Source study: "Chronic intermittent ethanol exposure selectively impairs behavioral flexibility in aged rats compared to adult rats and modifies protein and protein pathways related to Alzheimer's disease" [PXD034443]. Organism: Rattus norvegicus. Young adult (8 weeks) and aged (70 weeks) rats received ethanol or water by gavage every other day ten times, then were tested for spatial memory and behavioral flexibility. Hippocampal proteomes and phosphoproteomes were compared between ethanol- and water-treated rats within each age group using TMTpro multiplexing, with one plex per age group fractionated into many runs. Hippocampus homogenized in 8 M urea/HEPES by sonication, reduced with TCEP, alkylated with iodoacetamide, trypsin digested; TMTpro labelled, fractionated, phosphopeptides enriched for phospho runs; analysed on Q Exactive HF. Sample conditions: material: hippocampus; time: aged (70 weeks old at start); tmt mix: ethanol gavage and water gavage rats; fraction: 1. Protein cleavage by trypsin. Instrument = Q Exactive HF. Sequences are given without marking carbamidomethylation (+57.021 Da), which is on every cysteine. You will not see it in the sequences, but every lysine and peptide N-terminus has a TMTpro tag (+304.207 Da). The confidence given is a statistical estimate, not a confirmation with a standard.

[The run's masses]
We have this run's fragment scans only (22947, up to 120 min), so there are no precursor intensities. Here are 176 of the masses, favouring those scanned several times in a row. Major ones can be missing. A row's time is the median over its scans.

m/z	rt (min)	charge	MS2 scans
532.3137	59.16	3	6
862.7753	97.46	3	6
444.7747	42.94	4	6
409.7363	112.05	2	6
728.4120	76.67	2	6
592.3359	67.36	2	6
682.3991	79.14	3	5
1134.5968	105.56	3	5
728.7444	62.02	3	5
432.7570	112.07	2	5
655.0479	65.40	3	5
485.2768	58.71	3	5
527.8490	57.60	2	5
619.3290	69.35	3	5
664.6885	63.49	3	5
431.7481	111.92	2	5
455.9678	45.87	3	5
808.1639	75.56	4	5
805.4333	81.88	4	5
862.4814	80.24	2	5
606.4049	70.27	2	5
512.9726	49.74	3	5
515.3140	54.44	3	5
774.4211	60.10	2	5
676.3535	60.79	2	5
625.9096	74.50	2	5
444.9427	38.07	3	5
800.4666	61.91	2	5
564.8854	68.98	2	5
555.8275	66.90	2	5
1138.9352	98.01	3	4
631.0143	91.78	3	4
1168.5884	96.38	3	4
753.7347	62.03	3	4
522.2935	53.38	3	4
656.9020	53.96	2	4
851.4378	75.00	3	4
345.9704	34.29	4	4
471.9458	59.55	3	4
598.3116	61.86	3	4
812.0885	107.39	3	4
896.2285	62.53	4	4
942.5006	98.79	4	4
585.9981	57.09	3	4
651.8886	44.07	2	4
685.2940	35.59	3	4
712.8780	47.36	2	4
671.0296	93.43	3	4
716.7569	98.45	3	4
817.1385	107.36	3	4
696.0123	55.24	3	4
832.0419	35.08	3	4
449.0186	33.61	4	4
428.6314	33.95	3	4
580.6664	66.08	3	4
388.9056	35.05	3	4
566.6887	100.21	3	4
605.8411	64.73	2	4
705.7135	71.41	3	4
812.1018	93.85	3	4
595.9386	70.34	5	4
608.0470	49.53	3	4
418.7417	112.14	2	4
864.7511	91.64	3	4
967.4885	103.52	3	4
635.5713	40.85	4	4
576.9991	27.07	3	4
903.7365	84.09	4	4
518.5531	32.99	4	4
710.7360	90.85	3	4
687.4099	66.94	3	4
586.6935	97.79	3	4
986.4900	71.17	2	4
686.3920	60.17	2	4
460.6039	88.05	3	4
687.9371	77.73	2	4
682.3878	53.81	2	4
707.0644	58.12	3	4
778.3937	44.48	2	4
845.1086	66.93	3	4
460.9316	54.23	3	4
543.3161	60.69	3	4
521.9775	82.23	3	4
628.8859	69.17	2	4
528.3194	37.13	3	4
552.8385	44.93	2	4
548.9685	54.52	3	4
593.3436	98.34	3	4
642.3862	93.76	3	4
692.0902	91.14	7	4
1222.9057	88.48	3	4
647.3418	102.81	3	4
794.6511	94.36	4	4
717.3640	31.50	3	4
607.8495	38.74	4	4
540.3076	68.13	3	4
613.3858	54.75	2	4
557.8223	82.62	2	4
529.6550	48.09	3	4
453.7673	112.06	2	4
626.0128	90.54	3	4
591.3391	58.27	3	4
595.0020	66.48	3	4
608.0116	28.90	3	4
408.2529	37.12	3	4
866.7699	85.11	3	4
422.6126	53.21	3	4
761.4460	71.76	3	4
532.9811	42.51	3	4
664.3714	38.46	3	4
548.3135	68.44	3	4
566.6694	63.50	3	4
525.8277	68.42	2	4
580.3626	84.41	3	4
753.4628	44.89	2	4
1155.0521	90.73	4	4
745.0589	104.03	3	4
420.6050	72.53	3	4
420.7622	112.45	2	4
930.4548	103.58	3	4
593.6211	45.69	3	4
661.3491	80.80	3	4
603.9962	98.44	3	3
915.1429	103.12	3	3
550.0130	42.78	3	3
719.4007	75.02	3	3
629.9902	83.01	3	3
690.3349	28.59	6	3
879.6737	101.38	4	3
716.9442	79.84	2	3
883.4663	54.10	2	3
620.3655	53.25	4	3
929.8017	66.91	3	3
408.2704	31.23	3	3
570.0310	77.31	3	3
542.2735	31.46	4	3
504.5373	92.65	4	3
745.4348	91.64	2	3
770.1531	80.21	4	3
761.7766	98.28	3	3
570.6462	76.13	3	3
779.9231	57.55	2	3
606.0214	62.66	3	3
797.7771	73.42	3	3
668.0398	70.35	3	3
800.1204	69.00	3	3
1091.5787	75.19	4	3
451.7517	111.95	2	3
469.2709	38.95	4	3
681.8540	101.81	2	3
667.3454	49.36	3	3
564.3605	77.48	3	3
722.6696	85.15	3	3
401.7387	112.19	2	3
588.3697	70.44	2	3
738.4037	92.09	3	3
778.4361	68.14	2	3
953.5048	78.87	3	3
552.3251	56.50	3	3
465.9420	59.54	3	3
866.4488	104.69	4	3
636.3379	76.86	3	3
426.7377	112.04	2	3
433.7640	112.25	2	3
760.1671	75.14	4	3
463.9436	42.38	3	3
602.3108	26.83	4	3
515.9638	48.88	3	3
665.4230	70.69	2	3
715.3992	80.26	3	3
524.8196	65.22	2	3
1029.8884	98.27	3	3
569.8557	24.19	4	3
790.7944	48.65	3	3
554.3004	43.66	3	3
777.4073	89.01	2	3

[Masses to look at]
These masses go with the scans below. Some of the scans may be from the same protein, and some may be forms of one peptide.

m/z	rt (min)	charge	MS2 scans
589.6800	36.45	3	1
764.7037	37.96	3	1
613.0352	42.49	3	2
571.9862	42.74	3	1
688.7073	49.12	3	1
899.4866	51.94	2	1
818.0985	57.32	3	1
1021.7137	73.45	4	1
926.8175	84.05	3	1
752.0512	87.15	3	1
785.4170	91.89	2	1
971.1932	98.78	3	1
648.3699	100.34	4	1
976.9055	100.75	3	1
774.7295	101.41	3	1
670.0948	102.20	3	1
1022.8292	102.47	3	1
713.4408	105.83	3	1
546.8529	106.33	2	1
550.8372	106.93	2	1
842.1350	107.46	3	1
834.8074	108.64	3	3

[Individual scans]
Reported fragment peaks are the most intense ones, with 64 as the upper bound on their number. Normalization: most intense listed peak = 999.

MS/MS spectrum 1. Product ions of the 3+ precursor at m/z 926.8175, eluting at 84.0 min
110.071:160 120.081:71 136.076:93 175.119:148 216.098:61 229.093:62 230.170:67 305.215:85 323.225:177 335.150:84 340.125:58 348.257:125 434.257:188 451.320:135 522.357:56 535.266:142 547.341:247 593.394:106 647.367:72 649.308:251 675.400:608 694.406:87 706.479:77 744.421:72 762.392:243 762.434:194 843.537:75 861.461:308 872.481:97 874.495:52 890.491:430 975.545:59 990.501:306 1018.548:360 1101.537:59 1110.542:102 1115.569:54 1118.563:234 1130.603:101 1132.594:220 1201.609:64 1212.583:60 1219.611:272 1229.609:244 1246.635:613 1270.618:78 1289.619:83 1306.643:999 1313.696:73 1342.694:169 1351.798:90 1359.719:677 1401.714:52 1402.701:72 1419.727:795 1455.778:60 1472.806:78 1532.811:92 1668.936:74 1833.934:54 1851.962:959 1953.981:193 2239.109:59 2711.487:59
Peptide call: ELQSQQNNIISTQEVLNSLCR
Conf.: 99%
Fragment ions: 175.119 y1, 216.098 int QS, 229.093 int NN, 305.215 cleaved tag, 335.150 y2, 434.257 b1, 535.266 y4, 547.341 b2, 649.308 y5, 675.400 b3, 744.421 b4-H2O, 762.392 y6, 762.434 b4, 861.461 y7, 872.481 b5-H2O, 890.491 b5, 990.501 y8, 1018.548 b6, 1101.537 y9-NH3, 1115.569 b7-NH3, 1118.563 y9, 1132.594 b7, 1201.609 y10-H2O, 1219.611 y10, 1229.609 b8-NH3, 1246.635 b8, 1289.619 y11-NH3, 1306.643 y11, 1342.694 b9-NH3, 1359.719 b9, 1401.714 y12-H2O, 1402.701 y12-NH3, 1419.727 y12, 1455.778 b10-NH3, 1472.806 b10, 1532.811 y13

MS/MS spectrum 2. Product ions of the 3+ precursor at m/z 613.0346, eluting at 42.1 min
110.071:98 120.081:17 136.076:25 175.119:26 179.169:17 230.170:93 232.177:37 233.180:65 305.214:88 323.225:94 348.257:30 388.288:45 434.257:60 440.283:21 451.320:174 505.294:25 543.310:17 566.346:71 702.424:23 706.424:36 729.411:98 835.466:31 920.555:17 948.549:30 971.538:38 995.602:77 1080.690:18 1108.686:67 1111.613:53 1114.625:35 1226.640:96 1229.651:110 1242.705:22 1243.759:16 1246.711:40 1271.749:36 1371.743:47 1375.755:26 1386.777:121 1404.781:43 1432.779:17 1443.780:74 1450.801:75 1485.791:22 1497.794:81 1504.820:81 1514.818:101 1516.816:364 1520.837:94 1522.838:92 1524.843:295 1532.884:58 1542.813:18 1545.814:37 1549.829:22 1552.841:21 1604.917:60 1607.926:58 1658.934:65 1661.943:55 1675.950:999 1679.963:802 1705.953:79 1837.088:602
Peptide call: EKELYDK
Conf.: 90%
Fragment ions: 136.076 immonium Y, 305.214 cleaved tag, 434.257 b1, 451.320 y1, 566.346 y2, 702.424 y6^2, 729.411 y3, 971.538 y5, 995.602 b3, 1080.690 a4, 1108.686 b4, 1243.759 a5, 1271.749 b5, 1386.777 b6, 1837.088 p

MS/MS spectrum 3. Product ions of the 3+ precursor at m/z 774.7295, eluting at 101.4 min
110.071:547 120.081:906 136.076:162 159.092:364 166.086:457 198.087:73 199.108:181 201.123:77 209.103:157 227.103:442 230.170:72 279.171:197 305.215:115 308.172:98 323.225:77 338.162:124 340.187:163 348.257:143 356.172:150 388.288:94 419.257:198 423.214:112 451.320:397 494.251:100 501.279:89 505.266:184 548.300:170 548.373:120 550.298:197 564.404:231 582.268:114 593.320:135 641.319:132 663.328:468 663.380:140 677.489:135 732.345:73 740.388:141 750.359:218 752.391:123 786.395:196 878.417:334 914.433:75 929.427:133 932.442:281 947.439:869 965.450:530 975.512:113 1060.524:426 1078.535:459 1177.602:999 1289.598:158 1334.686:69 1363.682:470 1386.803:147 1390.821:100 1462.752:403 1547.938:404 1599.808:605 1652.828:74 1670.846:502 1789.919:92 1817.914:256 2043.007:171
Peptide call: NEDSQSIVWVHAFPELF
Conf.: 99%
Fragment ions: 110.071 immonium H, 120.081 immonium F, 159.092 immonium W, 166.086 y1, 199.108 int PE-CO, 201.123 int SI, 209.103 int HA, 227.103 int PE, 279.171 y2, 305.215 cleaved tag, 308.172 int VHA, 340.187 int PEL, 356.172 int HAF, 419.257 b1, 423.214 int WVH, 494.251 int WVHA, 505.266 y4, 548.300 b2, 663.328 b3, 732.345 b4-H2O, 750.359 b4, 878.417 b5, 947.439 b6-H2O, 965.450 b6, 1060.524 b7-H2O, 1078.535 b7, 1177.602 b8, 1363.682 b9, 1462.752 b10, 1599.808 b11, 1652.828 b12-H2O, 1670.846 b12, 1789.919 a13, 1817.914 b13

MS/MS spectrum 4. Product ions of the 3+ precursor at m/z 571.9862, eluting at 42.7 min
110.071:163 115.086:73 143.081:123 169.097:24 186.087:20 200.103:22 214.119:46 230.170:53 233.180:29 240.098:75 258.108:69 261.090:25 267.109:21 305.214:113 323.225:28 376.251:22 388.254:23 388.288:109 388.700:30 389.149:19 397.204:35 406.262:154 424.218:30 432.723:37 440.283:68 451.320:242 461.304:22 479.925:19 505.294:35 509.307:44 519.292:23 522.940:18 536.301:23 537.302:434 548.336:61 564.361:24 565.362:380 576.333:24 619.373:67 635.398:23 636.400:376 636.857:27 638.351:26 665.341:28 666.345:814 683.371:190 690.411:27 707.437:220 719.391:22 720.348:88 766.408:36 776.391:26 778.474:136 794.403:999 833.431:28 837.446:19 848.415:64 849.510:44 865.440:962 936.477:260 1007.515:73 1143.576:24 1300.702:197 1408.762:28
Peptide call: TMEQAAAAANK
Conf.: 99%
Fragment ions: 115.086 int AA-CO, 143.081 int AA, 186.087 int AN, 200.103 int QA, 214.119 int AAA, 240.098 int EQ-H2O, 258.108 int EQ, 261.090 int ME, 305.214 cleaved tag, 389.149 int MEQ, 406.262 b1, 451.320 y1, 509.307 a2, 519.292 b2-H2O, 537.302 b2, 548.336 y2-NH3, 565.362 y2, 619.373 y3-NH3, 636.400 y3, 638.351 a3, 666.345 b3, 690.411 y4-NH3, 707.437 y4, 766.408 a4, 776.391 b4-H2O, 778.474 y5, 794.403 b4, 837.446 a5, 848.415 b5-NH3, 849.510 y6, 865.440 b5, 936.477 b6, 1007.515 b7

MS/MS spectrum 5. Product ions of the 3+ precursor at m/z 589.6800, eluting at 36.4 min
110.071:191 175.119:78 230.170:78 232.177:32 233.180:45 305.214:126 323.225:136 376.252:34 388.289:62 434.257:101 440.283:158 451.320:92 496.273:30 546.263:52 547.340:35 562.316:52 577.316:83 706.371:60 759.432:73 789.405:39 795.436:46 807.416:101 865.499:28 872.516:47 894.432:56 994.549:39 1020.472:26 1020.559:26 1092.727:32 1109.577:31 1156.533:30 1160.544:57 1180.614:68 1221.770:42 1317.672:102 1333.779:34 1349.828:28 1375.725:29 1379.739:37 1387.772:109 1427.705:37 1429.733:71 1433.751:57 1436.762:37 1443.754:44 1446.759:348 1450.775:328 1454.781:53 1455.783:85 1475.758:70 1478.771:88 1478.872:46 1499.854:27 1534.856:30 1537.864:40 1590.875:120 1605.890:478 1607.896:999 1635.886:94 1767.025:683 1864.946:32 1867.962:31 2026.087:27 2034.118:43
Peptide call: EILKEQENR
Conf.: 90%
Fragment ions: 175.119 y1, 305.214 cleaved tag, 434.257 b1, 546.263 y4, 547.340 b2, 1092.727 b4, 1221.770 b5, 1333.779 y8, 1349.828 b6, 1478.872 b7, 1767.025 p

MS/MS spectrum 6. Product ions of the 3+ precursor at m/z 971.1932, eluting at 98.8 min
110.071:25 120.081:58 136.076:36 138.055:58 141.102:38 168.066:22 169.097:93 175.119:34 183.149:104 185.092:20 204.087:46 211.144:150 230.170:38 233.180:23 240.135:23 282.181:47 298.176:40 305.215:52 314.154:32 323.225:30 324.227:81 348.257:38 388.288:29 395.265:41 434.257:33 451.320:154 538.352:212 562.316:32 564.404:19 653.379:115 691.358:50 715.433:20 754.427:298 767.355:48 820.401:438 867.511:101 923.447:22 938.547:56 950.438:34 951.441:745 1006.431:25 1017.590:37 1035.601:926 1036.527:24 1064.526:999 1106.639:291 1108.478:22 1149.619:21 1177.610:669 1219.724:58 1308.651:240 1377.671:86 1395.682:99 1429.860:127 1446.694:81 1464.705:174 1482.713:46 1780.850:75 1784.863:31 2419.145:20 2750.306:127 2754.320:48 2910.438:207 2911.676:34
Peptide call: EQEEMLLMSSPLIAPAITN[+0.9840]SK
Conf.: 99%
Fragment ions: 141.102 int AP-CO, 169.097 int AP, 183.149 int PL-CO, 185.092 int SP, 211.144 int PL, 240.135 int APA, 282.181 int IAP, 298.176 int SPL, 305.215 cleaved tag, 324.227 int PLI, 395.265 int PLIA, 434.257 b1, 451.320 y1, 538.352 y2, 562.316 b2, 653.379 y3, 691.358 b3, 715.433 y11^2, 754.427 y4, 820.401 b4, 867.511 y5, 923.447 a5, 938.547 y6, 951.441 b5, 1017.590 y7-H2O, 1035.601 y7, 1036.527 a6, 1064.526 b6, 1106.639 y8, 1149.619 a7, 1177.610 b7, 1219.724 y9, 1308.651 b8, 1377.671 b9-H2O, 1395.682 b9, 1429.860 y11, 1464.705 b10-H2O, 1482.713 b10

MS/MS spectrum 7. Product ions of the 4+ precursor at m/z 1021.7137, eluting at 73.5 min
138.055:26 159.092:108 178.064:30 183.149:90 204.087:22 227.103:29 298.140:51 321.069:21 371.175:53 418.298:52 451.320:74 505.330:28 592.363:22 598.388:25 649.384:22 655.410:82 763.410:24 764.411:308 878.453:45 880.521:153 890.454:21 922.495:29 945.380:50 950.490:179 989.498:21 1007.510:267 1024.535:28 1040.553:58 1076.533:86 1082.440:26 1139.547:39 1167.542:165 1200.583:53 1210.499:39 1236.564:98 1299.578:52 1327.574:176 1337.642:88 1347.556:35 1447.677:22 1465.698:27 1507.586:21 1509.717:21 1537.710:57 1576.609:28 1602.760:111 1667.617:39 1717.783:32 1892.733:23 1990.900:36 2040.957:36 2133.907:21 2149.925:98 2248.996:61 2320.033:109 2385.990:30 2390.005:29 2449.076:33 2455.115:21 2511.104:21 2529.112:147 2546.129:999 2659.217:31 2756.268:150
Peptide call: LSSGDWGCCPIPEAVCCLDHQHCCPQGFK
Conf.: 99%
Fragment ions: 159.092 immonium W, 227.103 int PE, 298.140 int PEA, 321.069 int CC, 371.175 int CPI, 418.298 b1, 451.320 y1, 505.330 b2, 592.363 b3, 598.388 y2, 649.384 b4, 655.410 y3, 764.411 b5, 880.521 y5, 922.495 a6, 950.490 b6, 989.498 b7-H2O, 1007.510 b7, 1040.553 y6, 1139.547 a8, 1167.542 b8, 1200.583 y7, 1299.578 a9, 1327.574 b9, 1337.642 y8, 1465.698 y9, 1509.717 a11, 1537.710 b11, 1602.760 y10, 1717.783 y11, 1990.900 y13, 2133.907 y14-NH3, 2529.112 y18-H2O

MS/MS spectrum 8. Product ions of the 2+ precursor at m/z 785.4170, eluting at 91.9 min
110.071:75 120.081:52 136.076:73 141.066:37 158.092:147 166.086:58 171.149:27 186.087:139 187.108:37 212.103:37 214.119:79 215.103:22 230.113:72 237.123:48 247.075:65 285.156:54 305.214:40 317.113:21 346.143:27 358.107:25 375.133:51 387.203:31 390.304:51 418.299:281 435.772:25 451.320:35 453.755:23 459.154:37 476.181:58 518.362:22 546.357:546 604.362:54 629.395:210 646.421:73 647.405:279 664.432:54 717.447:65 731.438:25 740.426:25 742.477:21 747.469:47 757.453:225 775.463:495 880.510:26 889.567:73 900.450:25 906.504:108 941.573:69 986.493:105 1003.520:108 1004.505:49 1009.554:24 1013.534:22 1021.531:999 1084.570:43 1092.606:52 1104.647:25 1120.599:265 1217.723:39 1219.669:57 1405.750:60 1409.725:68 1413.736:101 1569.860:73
Peptide call: IQTQMDVVNAF
Conf.: 99%
Fragment ions: 120.081 immonium F, 158.092 int NA-CO, 166.086 y1, 186.087 int NA, 187.108 int DV-CO, 212.103 int QT-H2O, 214.119 int VN, 215.103 int DV, 230.113 int QT, 237.123 y2, 247.075 int MD, 285.156 int VNA, 305.214 cleaved tag, 346.143 int MDV, 375.133 int QMD, 390.304 a1, 418.299 b1, 476.181 int TQMD, 518.362 a2, 546.357 b2, 629.395 b3-H2O, 647.405 b3, 747.469 a4, 757.453 b4-H2O, 775.463 b4, 906.504 b5, 1003.520 b6-H2O, 1004.505 b6-NH3, 1021.531 b6, 1092.606 a7, 1120.599 b7, 1219.669 b8

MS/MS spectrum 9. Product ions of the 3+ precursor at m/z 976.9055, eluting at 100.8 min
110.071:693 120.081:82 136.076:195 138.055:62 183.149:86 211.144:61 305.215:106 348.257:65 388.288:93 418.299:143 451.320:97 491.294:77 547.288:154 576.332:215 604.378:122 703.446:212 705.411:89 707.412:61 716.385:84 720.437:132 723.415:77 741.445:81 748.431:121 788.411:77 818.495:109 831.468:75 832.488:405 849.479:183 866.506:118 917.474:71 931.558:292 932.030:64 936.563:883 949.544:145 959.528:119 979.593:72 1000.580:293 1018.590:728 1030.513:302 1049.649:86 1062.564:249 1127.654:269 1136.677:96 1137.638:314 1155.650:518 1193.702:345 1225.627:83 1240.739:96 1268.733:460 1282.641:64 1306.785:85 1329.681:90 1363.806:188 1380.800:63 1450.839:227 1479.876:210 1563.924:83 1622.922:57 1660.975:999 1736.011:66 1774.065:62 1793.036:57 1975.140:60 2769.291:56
Peptide call: WLVEVSHLPLSGLGSIPVPLQQVR
Conf.: 99%
Fragment ions: 110.071 immonium H, 183.149 int LP-CO, 211.144 int LP, 305.215 cleaved tag, 491.294 b1, 604.378 b2, 703.446 b3, 723.415 y6-NH3, 832.488 b4, 931.558 b5, 936.563 y8, 1000.580 b6-H2O, 1018.590 b6, 1049.649 y9, 1127.654 a7, 1136.677 y10, 1137.638 b7-H2O, 1155.650 b7, 1193.702 y11, 1240.739 a8, 1268.733 b8, 1306.785 y12, 1363.806 y13, 1450.839 y14, 1563.924 y15, 1622.922 b12, 1660.975 y16, 1736.011 b13, 1774.065 y17, 1793.036 b14, 1975.140 b16-H2O

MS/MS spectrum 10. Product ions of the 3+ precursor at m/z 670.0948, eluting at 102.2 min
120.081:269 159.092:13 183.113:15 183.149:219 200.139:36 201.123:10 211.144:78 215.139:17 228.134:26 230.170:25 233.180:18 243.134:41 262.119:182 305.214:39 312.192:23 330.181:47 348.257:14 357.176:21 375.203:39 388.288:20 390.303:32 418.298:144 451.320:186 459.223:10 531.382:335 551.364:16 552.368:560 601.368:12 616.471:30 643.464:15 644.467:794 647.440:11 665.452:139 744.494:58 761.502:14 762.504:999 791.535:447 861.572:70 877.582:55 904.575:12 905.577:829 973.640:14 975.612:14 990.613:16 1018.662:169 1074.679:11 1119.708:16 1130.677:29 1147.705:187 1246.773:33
Peptide call: ILIFNIEVPITK
Conf.: 99%
Fragment ions: 120.081 immonium F, 183.149 int PI-CO, 200.139 int NI-CO, 211.144 int PI, 215.139 int IT, 228.134 int NI, 243.134 int IE, 262.119 int FN, 305.214 cleaved tag, 312.192 int PIT, 357.176 int NIE, 375.203 int IFN, 390.303 a1, 418.298 b1, 451.320 y1, 531.382 b2, 552.368 y2, 616.471 a3, 644.467 b3, 647.440 y3-H2O, 665.452 y3, 744.494 y4-H2O, 762.504 y4, 791.535 b4, 861.572 y5, 877.582 a5, 905.577 b5, 990.613 y6, 1018.662 b6, 1119.708 a7, 1130.677 b7-NH3, 1147.705 b7, 1246.773 b8

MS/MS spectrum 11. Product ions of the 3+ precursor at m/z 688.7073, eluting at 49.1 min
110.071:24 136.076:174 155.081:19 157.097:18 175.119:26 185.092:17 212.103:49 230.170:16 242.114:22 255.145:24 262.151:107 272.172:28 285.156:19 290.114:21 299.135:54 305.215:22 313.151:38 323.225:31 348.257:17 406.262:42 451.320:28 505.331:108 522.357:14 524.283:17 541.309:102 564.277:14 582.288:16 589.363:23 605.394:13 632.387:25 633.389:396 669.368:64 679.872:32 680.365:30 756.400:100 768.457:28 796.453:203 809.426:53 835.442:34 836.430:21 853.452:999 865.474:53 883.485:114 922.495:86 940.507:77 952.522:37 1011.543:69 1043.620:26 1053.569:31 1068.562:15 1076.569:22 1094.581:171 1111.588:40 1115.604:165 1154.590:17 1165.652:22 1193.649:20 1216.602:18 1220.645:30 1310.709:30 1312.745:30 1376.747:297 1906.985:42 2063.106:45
Peptide call: TVQYSGATVPSGAPATPR
Conf.: 99%
Fragment ions: 136.076 immonium Y, 157.097 int PS-CO, 175.119 y1, 185.092 int PS, 242.114 int PSG, 255.145 y2-NH3, 262.151 y5-H2O^2, 272.172 y2, 305.215 cleaved tag, 313.151 int PSGA, 406.262 b1, 505.331 b2, 524.283 y5-NH3, 541.309 y5, 605.394 a3, 633.389 b3, 669.368 y7, 756.400 y8, 768.457 a4, 796.453 b4, 835.442 y9-H2O, 836.430 y9-NH3, 853.452 y9, 865.474 b5-H2O, 883.485 b5, 922.495 b6-H2O, 940.507 b6, 952.522 y10, 1011.543 b7, 1053.569 y11, 1094.581 b8-H2O, 1193.649 b9-H2O

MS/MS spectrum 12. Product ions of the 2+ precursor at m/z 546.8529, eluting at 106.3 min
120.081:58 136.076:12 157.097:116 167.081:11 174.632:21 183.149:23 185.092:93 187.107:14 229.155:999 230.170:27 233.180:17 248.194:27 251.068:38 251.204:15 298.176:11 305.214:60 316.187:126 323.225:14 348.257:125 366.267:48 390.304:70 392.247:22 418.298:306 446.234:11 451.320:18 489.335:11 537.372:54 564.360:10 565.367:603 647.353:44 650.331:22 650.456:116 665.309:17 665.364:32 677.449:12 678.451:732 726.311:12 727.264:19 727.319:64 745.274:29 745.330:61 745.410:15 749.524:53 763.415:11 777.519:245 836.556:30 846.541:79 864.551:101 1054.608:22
Peptide call: LFLVSPL
Conf.: 85%
Lower-ranked matches: IFLVSPI, 10%
Fragment ions (top candidate): 120.081 immonium F, 157.097 int SP-CO, 167.081 int SP-H2O, 185.092 int SP, 187.107 int VS, 229.155 y2, 298.176 y3-H2O, 305.214 cleaved tag, 316.187 y3, 390.304 a1, 418.298 b1, 537.372 a2, 565.367 b2, 650.456 a3, 678.451 b3, 749.524 a4, 777.519 b4, 836.556 a5, 846.541 b5-H2O, 864.551 b5

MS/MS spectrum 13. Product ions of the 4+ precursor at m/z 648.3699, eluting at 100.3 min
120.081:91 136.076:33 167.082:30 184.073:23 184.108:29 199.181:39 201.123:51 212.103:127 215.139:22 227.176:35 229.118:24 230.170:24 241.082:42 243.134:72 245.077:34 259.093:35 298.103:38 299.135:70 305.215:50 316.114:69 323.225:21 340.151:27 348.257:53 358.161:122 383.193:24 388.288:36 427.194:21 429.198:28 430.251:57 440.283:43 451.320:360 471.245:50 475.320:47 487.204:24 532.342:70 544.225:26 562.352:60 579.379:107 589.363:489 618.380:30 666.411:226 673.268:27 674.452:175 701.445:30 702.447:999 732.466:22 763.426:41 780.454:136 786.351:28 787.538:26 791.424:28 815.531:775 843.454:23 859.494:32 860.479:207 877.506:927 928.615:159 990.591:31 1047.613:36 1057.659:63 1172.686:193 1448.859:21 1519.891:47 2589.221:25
Peptide call: GLGGILLEDIEEGLPNSQK
Conf.: 99%
Fragment ions: 184.108 int PN-CO, 199.181 int IL-CO, 201.123 int DI-CO, 212.103 int PN, 215.139 int LE-CO, 227.176 int IL, 229.118 int DI, 241.082 int EE-H2O, 243.134 int LE, 245.077 int ED, 259.093 int EE, 298.103 int EEG-H2O, 299.135 int PNS, 305.215 cleaved tag, 316.114 int EEG, 340.151 int LED-H2O, 358.161 int LED, 427.194 int PNSQ, 429.198 int IEEG, 430.251 y5-H2O^2, 451.320 y1, 471.245 int LLED, 475.320 b2, 487.204 int EDIE, 532.342 b3, 562.352 y2-NH3, 579.379 y2, 589.363 b4, 666.411 y3, 674.452 a5, 702.447 b5, 763.426 y4-NH3, 780.454 y4, 787.538 a6, 815.531 b6, 859.494 y5-H2O, 860.479 y5-NH3, 877.506 y5, 928.615 b7, 990.591 y6, 1047.613 y7, 1057.659 b8, 1172.686 b9

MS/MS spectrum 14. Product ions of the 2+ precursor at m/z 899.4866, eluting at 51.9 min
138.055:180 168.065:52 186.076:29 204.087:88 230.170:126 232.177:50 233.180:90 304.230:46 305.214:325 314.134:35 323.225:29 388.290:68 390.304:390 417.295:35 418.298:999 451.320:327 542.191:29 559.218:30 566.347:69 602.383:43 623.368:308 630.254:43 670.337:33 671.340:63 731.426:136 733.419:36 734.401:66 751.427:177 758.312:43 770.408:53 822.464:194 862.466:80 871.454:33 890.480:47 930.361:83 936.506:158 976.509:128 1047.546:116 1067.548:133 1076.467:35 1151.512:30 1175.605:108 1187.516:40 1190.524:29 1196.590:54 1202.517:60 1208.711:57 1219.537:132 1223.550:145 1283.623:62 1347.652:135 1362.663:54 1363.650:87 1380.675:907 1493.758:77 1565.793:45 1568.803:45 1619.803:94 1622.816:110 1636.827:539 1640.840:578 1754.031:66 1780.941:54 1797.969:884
Peptide call: LPSEMNAQGDK
Conf.: 99%
Fragment ions: 305.214 cleaved tag, 314.134 int PSE, 390.304 a1, 418.298 b1, 451.320 y1, 559.218 int PSEMN, 566.347 y2, 602.383 b3, 623.368 y3, 630.254 int PSEMNA, 731.426 b4, 733.419 y4-H2O, 734.401 y4-NH3, 751.427 y4, 822.464 y5, 862.466 b5, 890.480 p-H2O^2, 936.506 y6, 976.509 b6, 1047.546 b7, 1067.548 y7, 1175.605 b8, 1196.590 y8, 1283.623 y9, 1347.652 b10, 1362.663 y10-H2O, 1363.650 y10-NH3, 1380.675 y10, 1797.969 p

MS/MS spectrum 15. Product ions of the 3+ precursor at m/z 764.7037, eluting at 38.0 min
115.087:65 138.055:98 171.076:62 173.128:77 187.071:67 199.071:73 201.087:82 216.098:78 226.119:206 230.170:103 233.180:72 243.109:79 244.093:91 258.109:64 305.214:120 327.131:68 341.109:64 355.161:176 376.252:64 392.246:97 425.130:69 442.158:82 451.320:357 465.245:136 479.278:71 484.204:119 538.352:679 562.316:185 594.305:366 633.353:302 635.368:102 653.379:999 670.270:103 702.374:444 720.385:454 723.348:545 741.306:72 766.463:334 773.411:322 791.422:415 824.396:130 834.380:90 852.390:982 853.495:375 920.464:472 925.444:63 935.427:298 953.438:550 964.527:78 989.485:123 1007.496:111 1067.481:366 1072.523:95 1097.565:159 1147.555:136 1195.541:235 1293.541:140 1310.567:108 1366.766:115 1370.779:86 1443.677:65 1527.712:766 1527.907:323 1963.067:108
Peptide call: SSDEETNQDESLDSK
Conf.: 99%
Fragment ions: 216.098 int TN, 243.109 int NQ, 244.093 int QD, 305.214 cleaved tag, 392.246 b1, 451.320 y1, 479.278 b2, 538.352 y2, 594.305 b3, 635.368 y3-H2O, 653.379 y3, 723.348 b4, 766.463 y4, 824.396 a5, 834.380 b5-H2O, 852.390 b5, 853.495 y5, 925.444 a6, 935.427 b6-H2O, 953.438 b6, 964.527 y6-H2O, 1067.481 b7, 1097.565 y7, 1195.541 b8, 1293.541 b9-NH3, 1310.567 b9

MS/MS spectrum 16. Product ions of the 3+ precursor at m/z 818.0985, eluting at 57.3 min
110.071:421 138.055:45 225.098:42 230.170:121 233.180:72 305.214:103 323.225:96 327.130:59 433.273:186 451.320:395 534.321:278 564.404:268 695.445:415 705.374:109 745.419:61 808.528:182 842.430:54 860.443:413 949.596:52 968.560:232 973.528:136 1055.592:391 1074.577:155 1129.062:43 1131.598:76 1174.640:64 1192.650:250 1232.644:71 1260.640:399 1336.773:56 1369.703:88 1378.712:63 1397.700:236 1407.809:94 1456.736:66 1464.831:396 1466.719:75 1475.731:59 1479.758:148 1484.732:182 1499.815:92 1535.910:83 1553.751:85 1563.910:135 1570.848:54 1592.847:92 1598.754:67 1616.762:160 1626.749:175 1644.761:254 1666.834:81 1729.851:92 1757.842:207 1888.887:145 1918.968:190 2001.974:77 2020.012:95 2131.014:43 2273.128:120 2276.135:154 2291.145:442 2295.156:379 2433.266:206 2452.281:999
Peptide call: QTPNDLTGEHSCIMLK
Conf.: 99%
Fragment ions: 110.071 immonium H, 225.098 int HS, 305.214 cleaved tag, 327.130 int PND, 433.273 b1, 451.320 y1, 534.321 b2, 564.404 y2, 695.445 y3, 745.419 b4, 808.528 y4, 842.430 b5-H2O, 860.443 b5, 968.560 y5, 973.528 b6, 1055.592 y6, 1074.577 b7, 1131.598 b8, 1174.640 y7-H2O, 1192.650 y7, 1232.644 a9, 1260.640 b9, 1369.703 a10, 1378.712 y9, 1397.700 b10, 1456.736 a11, 1466.719 b11-H2O, 1479.758 y10, 1484.732 b11, 1592.847 y11, 1616.762 a12, 1626.749 b12-H2O, 1644.761 b12, 1729.851 a13, 1757.842 b13, 1888.887 b14, 1918.968 y14, 2001.974 b15, 2020.012 y15, 2452.281 p

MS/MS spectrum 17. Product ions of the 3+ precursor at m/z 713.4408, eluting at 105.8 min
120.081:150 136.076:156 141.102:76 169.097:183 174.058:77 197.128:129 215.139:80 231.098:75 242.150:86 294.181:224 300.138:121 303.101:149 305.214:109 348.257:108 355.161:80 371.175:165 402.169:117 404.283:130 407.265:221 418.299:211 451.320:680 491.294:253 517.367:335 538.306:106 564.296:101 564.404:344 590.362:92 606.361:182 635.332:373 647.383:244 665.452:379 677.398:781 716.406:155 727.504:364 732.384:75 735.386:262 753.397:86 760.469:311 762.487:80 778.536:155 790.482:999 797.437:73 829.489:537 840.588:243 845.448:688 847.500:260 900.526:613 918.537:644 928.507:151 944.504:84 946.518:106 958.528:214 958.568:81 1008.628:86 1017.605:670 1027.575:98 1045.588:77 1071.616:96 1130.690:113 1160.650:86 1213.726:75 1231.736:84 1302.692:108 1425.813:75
Peptide call: VWGISAVITELTLK
Conf.: 99%
Fragment ions: 305.214 cleaved tag, 404.283 b1, 451.320 y1, 564.404 y2, 590.362 b2, 647.383 b3, 665.452 y3, 760.469 b4, 778.536 y4, 829.489 b5-H2O, 847.500 b5, 900.526 b6-H2O, 918.537 b6, 1008.628 y6, 1017.605 b7, 1130.690 b8, 1213.726 b9-H2O, 1231.736 b9

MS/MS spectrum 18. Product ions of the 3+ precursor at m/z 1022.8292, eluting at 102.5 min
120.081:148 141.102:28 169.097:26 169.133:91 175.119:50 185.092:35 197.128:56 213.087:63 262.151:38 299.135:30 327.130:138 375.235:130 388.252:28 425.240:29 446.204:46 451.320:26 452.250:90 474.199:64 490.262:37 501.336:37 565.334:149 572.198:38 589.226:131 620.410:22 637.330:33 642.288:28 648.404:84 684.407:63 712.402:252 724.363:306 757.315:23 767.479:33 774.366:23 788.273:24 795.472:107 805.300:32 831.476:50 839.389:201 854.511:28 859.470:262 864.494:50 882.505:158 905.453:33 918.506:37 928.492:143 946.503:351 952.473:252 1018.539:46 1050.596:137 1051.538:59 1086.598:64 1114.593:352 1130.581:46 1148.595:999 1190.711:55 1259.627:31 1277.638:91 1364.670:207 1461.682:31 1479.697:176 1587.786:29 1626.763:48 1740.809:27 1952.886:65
Peptide call: M[+15.9949]LFFSPAPDNFDSEPVLDSFDLSR
Conf.: 99%
Fragment ions: 120.081 immonium F, 141.102 int PA-CO, 169.097 int PA, 169.133 int PV-CO, 175.119 y1, 185.092 int SP, 197.128 int PV, 213.087 int PD, 262.151 y2, 327.130 int PDN, 375.235 y3, 425.240 int PVLD, 452.250 b1, 474.199 int PDNF, 490.262 y4, 501.336 b2-CH4SO, 565.334 b2, 589.226 int PDNFD, 637.330 y5, 642.288 int PAPDNF, 648.404 b3-CH4SO, 684.407 a3, 712.402 b3, 724.363 y6, 795.472 b4-CH4SO, 831.476 a4, 839.389 y7, 859.470 b4, 882.505 b5-CH4SO, 918.506 a5, 928.492 b5-H2O, 946.503 b5, 952.473 y8, 1050.596 b7-CH4SO, 1051.538 y9, 1086.598 a7, 1114.593 b7, 1130.581 y10-H2O, 1148.595 y10, 1259.627 y11-H2O, 1277.638 y11, 1364.670 y12, 1461.682 y13-H2O, 1479.697 y13, 1587.786 b11, 1626.763 y14, 1740.809 y15, 1952.886 y17

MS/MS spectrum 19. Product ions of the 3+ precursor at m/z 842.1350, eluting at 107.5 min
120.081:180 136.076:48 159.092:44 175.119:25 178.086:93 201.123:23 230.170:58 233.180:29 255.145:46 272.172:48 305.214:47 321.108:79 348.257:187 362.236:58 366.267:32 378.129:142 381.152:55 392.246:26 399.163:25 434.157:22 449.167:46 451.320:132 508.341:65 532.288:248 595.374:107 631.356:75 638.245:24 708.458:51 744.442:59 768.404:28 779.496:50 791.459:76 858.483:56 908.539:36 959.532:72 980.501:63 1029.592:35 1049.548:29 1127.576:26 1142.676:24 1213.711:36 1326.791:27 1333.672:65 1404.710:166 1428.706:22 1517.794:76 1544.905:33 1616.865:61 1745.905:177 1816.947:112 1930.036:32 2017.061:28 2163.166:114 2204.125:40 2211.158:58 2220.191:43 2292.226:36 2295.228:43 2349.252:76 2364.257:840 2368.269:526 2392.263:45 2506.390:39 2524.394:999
Peptide call: no peptide assigned

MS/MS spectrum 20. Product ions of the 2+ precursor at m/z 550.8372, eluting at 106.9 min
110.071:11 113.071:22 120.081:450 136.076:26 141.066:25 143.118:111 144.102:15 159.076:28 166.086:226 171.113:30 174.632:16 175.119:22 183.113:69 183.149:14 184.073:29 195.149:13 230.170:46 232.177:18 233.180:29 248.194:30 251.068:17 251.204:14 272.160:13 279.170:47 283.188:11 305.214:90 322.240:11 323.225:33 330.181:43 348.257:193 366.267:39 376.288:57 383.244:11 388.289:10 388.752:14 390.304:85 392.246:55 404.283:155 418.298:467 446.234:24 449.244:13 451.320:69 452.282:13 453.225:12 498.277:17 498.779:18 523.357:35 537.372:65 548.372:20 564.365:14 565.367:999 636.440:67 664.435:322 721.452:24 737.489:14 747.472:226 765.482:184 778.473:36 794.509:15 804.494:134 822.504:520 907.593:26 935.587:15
Peptide call: LFVTGLF
Conf.: 98%
Fragment ions: 120.081 immonium F, 141.066 int TG-H2O, 143.118 int GL-CO, 159.076 int TG, 166.086 y1, 171.113 int GL, 272.160 int TGL, 279.170 y2, 305.214 cleaved tag, 390.304 a1, 418.298 b1, 537.372 a2, 565.367 b2, 636.440 a3, 664.435 b3, 737.489 a4, 747.472 b4-H2O, 765.482 b4, 794.509 a5, 804.494 b5-H2O, 822.504 b5, 907.593 a6, 935.587 b6

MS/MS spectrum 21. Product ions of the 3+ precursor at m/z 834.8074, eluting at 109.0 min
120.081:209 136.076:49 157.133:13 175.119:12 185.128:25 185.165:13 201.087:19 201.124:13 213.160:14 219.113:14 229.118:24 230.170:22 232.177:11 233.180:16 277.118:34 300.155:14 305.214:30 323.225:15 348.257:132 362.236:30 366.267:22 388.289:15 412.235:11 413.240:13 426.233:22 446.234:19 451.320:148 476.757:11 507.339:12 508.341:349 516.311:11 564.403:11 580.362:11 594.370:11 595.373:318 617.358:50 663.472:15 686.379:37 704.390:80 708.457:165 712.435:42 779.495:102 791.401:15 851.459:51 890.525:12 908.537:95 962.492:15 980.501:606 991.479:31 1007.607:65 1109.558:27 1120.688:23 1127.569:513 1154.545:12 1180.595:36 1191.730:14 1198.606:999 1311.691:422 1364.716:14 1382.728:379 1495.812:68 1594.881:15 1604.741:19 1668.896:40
Peptide call: GPGTSFEFALAIVEALSGK
Conf.: 99%
Fragment ions: 120.081 immonium F, 157.133 int AL-CO, 185.128 int AL, 185.165 int IV-CO, 201.087 int EA, 201.124 int LS, 213.160 int IV, 219.113 int FA, 229.118 int VE, 277.118 int FE, 300.155 int VEA, 305.214 cleaved tag, 362.236 b1, 413.240 int AIVE, 451.320 y1, 508.341 y2, 516.311 b3, 595.373 y3, 617.358 b4, 686.379 b5-H2O, 704.390 b5, 708.457 y4, 779.495 y5, 851.459 b6, 890.525 y6-H2O, 908.537 y6, 962.492 b7-H2O, 980.501 b7, 1007.607 y7, 1109.558 b8-H2O, 1120.688 y8, 1127.569 b8, 1180.595 b9-H2O, 1191.730 y9, 1198.606 b9, 1311.691 b10, 1364.716 b11-H2O, 1382.728 b11, 1495.812 b12, 1594.881 b13

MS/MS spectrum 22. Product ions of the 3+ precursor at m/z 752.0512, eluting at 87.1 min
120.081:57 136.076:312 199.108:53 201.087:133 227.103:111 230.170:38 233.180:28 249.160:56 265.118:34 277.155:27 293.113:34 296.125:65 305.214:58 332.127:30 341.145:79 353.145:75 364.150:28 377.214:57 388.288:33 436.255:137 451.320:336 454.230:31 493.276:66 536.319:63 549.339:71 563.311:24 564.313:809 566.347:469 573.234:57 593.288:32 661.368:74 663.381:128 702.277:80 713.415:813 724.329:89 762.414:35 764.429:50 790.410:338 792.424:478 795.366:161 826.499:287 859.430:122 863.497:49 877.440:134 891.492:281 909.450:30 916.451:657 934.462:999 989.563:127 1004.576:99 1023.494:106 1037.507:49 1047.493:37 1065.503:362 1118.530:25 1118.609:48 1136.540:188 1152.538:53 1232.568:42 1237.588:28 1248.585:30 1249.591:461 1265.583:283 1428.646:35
Peptide call: MGAPESGMAEYLFDK
Conf.: 99%
Fragment ions: 120.081 immonium F, 136.076 immonium Y, 199.108 int PE-CO, 201.087 int AE, 227.103 int PE, 249.160 int YL-CO, 265.118 int EY-CO, 277.155 int YL, 293.113 int EY, 305.214 cleaved tag, 332.127 int MAE, 364.150 int AEY, 436.255 b1, 451.320 y1, 493.276 b2, 536.319 a3, 564.313 b3, 566.347 y2, 573.234 int PESGMA, 661.368 b4, 713.415 y3, 762.414 a5, 790.410 b5, 826.499 y4, 859.430 b6-H2O, 877.440 b6, 916.451 b7-H2O, 934.462 b7, 989.563 y5, 1037.507 a8, 1047.493 b8-H2O, 1065.503 b8, 1118.530 b9-H2O, 1118.609 y6, 1136.540 b9, 1237.588 a10, 1265.583 b10, 1428.646 b11

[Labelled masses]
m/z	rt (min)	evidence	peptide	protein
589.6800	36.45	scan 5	EILKEQENR	Park7
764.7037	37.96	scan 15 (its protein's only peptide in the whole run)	SSDEETNQDESLDSK	Sel1l (rests on one peptide)
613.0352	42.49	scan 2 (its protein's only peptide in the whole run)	EKELYDK	Pdcd11 (rests on one peptide)
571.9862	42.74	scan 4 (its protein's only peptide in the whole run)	TMEQAAAAANK	Snrpb2 (rests on one peptide)
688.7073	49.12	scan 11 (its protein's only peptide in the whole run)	TVQYSGATVPSGAPATPR	Armcx2 (rests on one peptide)
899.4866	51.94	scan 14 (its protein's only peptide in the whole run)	LPSEMNAQGDK	Tes (rests on one peptide)
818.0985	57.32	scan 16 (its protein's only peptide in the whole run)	QTPNDLTGEHSCIMLK	Nat10 (rests on one peptide)
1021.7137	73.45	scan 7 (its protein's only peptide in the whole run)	LSSGDWGCCPIPEAVCCLDHQHCCPQGFK	a variant or close relative of Grn (rests on one peptide)
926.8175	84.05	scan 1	ELQSQQNNIISTQEVLNSLCR	Syne1
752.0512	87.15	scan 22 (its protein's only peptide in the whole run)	MGAPESGMAEYLFDK	Fth1 (rests on one peptide)
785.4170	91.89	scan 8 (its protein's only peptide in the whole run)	IQTQMDVVNAF	Atp2b1 (rests on one peptide)
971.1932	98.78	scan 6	EQEEMLLMSSPLIAPAITN[+0.9840]SK	Kcnj3
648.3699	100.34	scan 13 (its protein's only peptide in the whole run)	GLGGILLEDIEEGLPNSQK	Gtf2e2 (rests on one peptide)
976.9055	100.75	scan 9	WLVEVSHLPLSGLGSIPVPLQQVR	Syne1
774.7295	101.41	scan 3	NEDSQSIVWVHAFPELF	Atxn10
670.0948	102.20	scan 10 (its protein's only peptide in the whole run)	ILIFNIEVPITK	Hbs1l (rests on one peptide)
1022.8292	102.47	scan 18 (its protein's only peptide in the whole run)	M[+15.9949]LFFSPAPDNFDSEPVLDSFDLSR	Eefsec (rests on one peptide)
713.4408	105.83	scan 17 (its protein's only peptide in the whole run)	VWGISAVITELTLK	Nudt8 (rests on one peptide)
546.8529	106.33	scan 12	LFLVSPL	Kcnj3 (or a close relative)
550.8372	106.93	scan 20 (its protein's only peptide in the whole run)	LFVTGLF	Xpo1 (rests on one peptide)
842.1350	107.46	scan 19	not assigned	-
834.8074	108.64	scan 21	GPGTSFEFALAIVEALSGK	Park7

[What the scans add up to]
- Scans 1 and 9: 2 peptides of Spectrin repeat containing nuclear envelope protein 1 (Syne1, A0ABK0LEP2). These scans cover residues 2336-2356 and 7581-7604 of its 8820 residues.
- Scans 5 and 21: 2 peptides of Parkinson disease protein 7 homolog (Park7, O88767). These scans cover residues 90-98 and 157-175 of its 189 residues.
- Scans 6 and 12: 2 peptides of G protein-activated inward rectifier potassium channel 1 (Kcnj3, P63251). These scans cover residues 262-268 and 360-380 of its 501 residues. 1 of the peptides could also come from a close relative.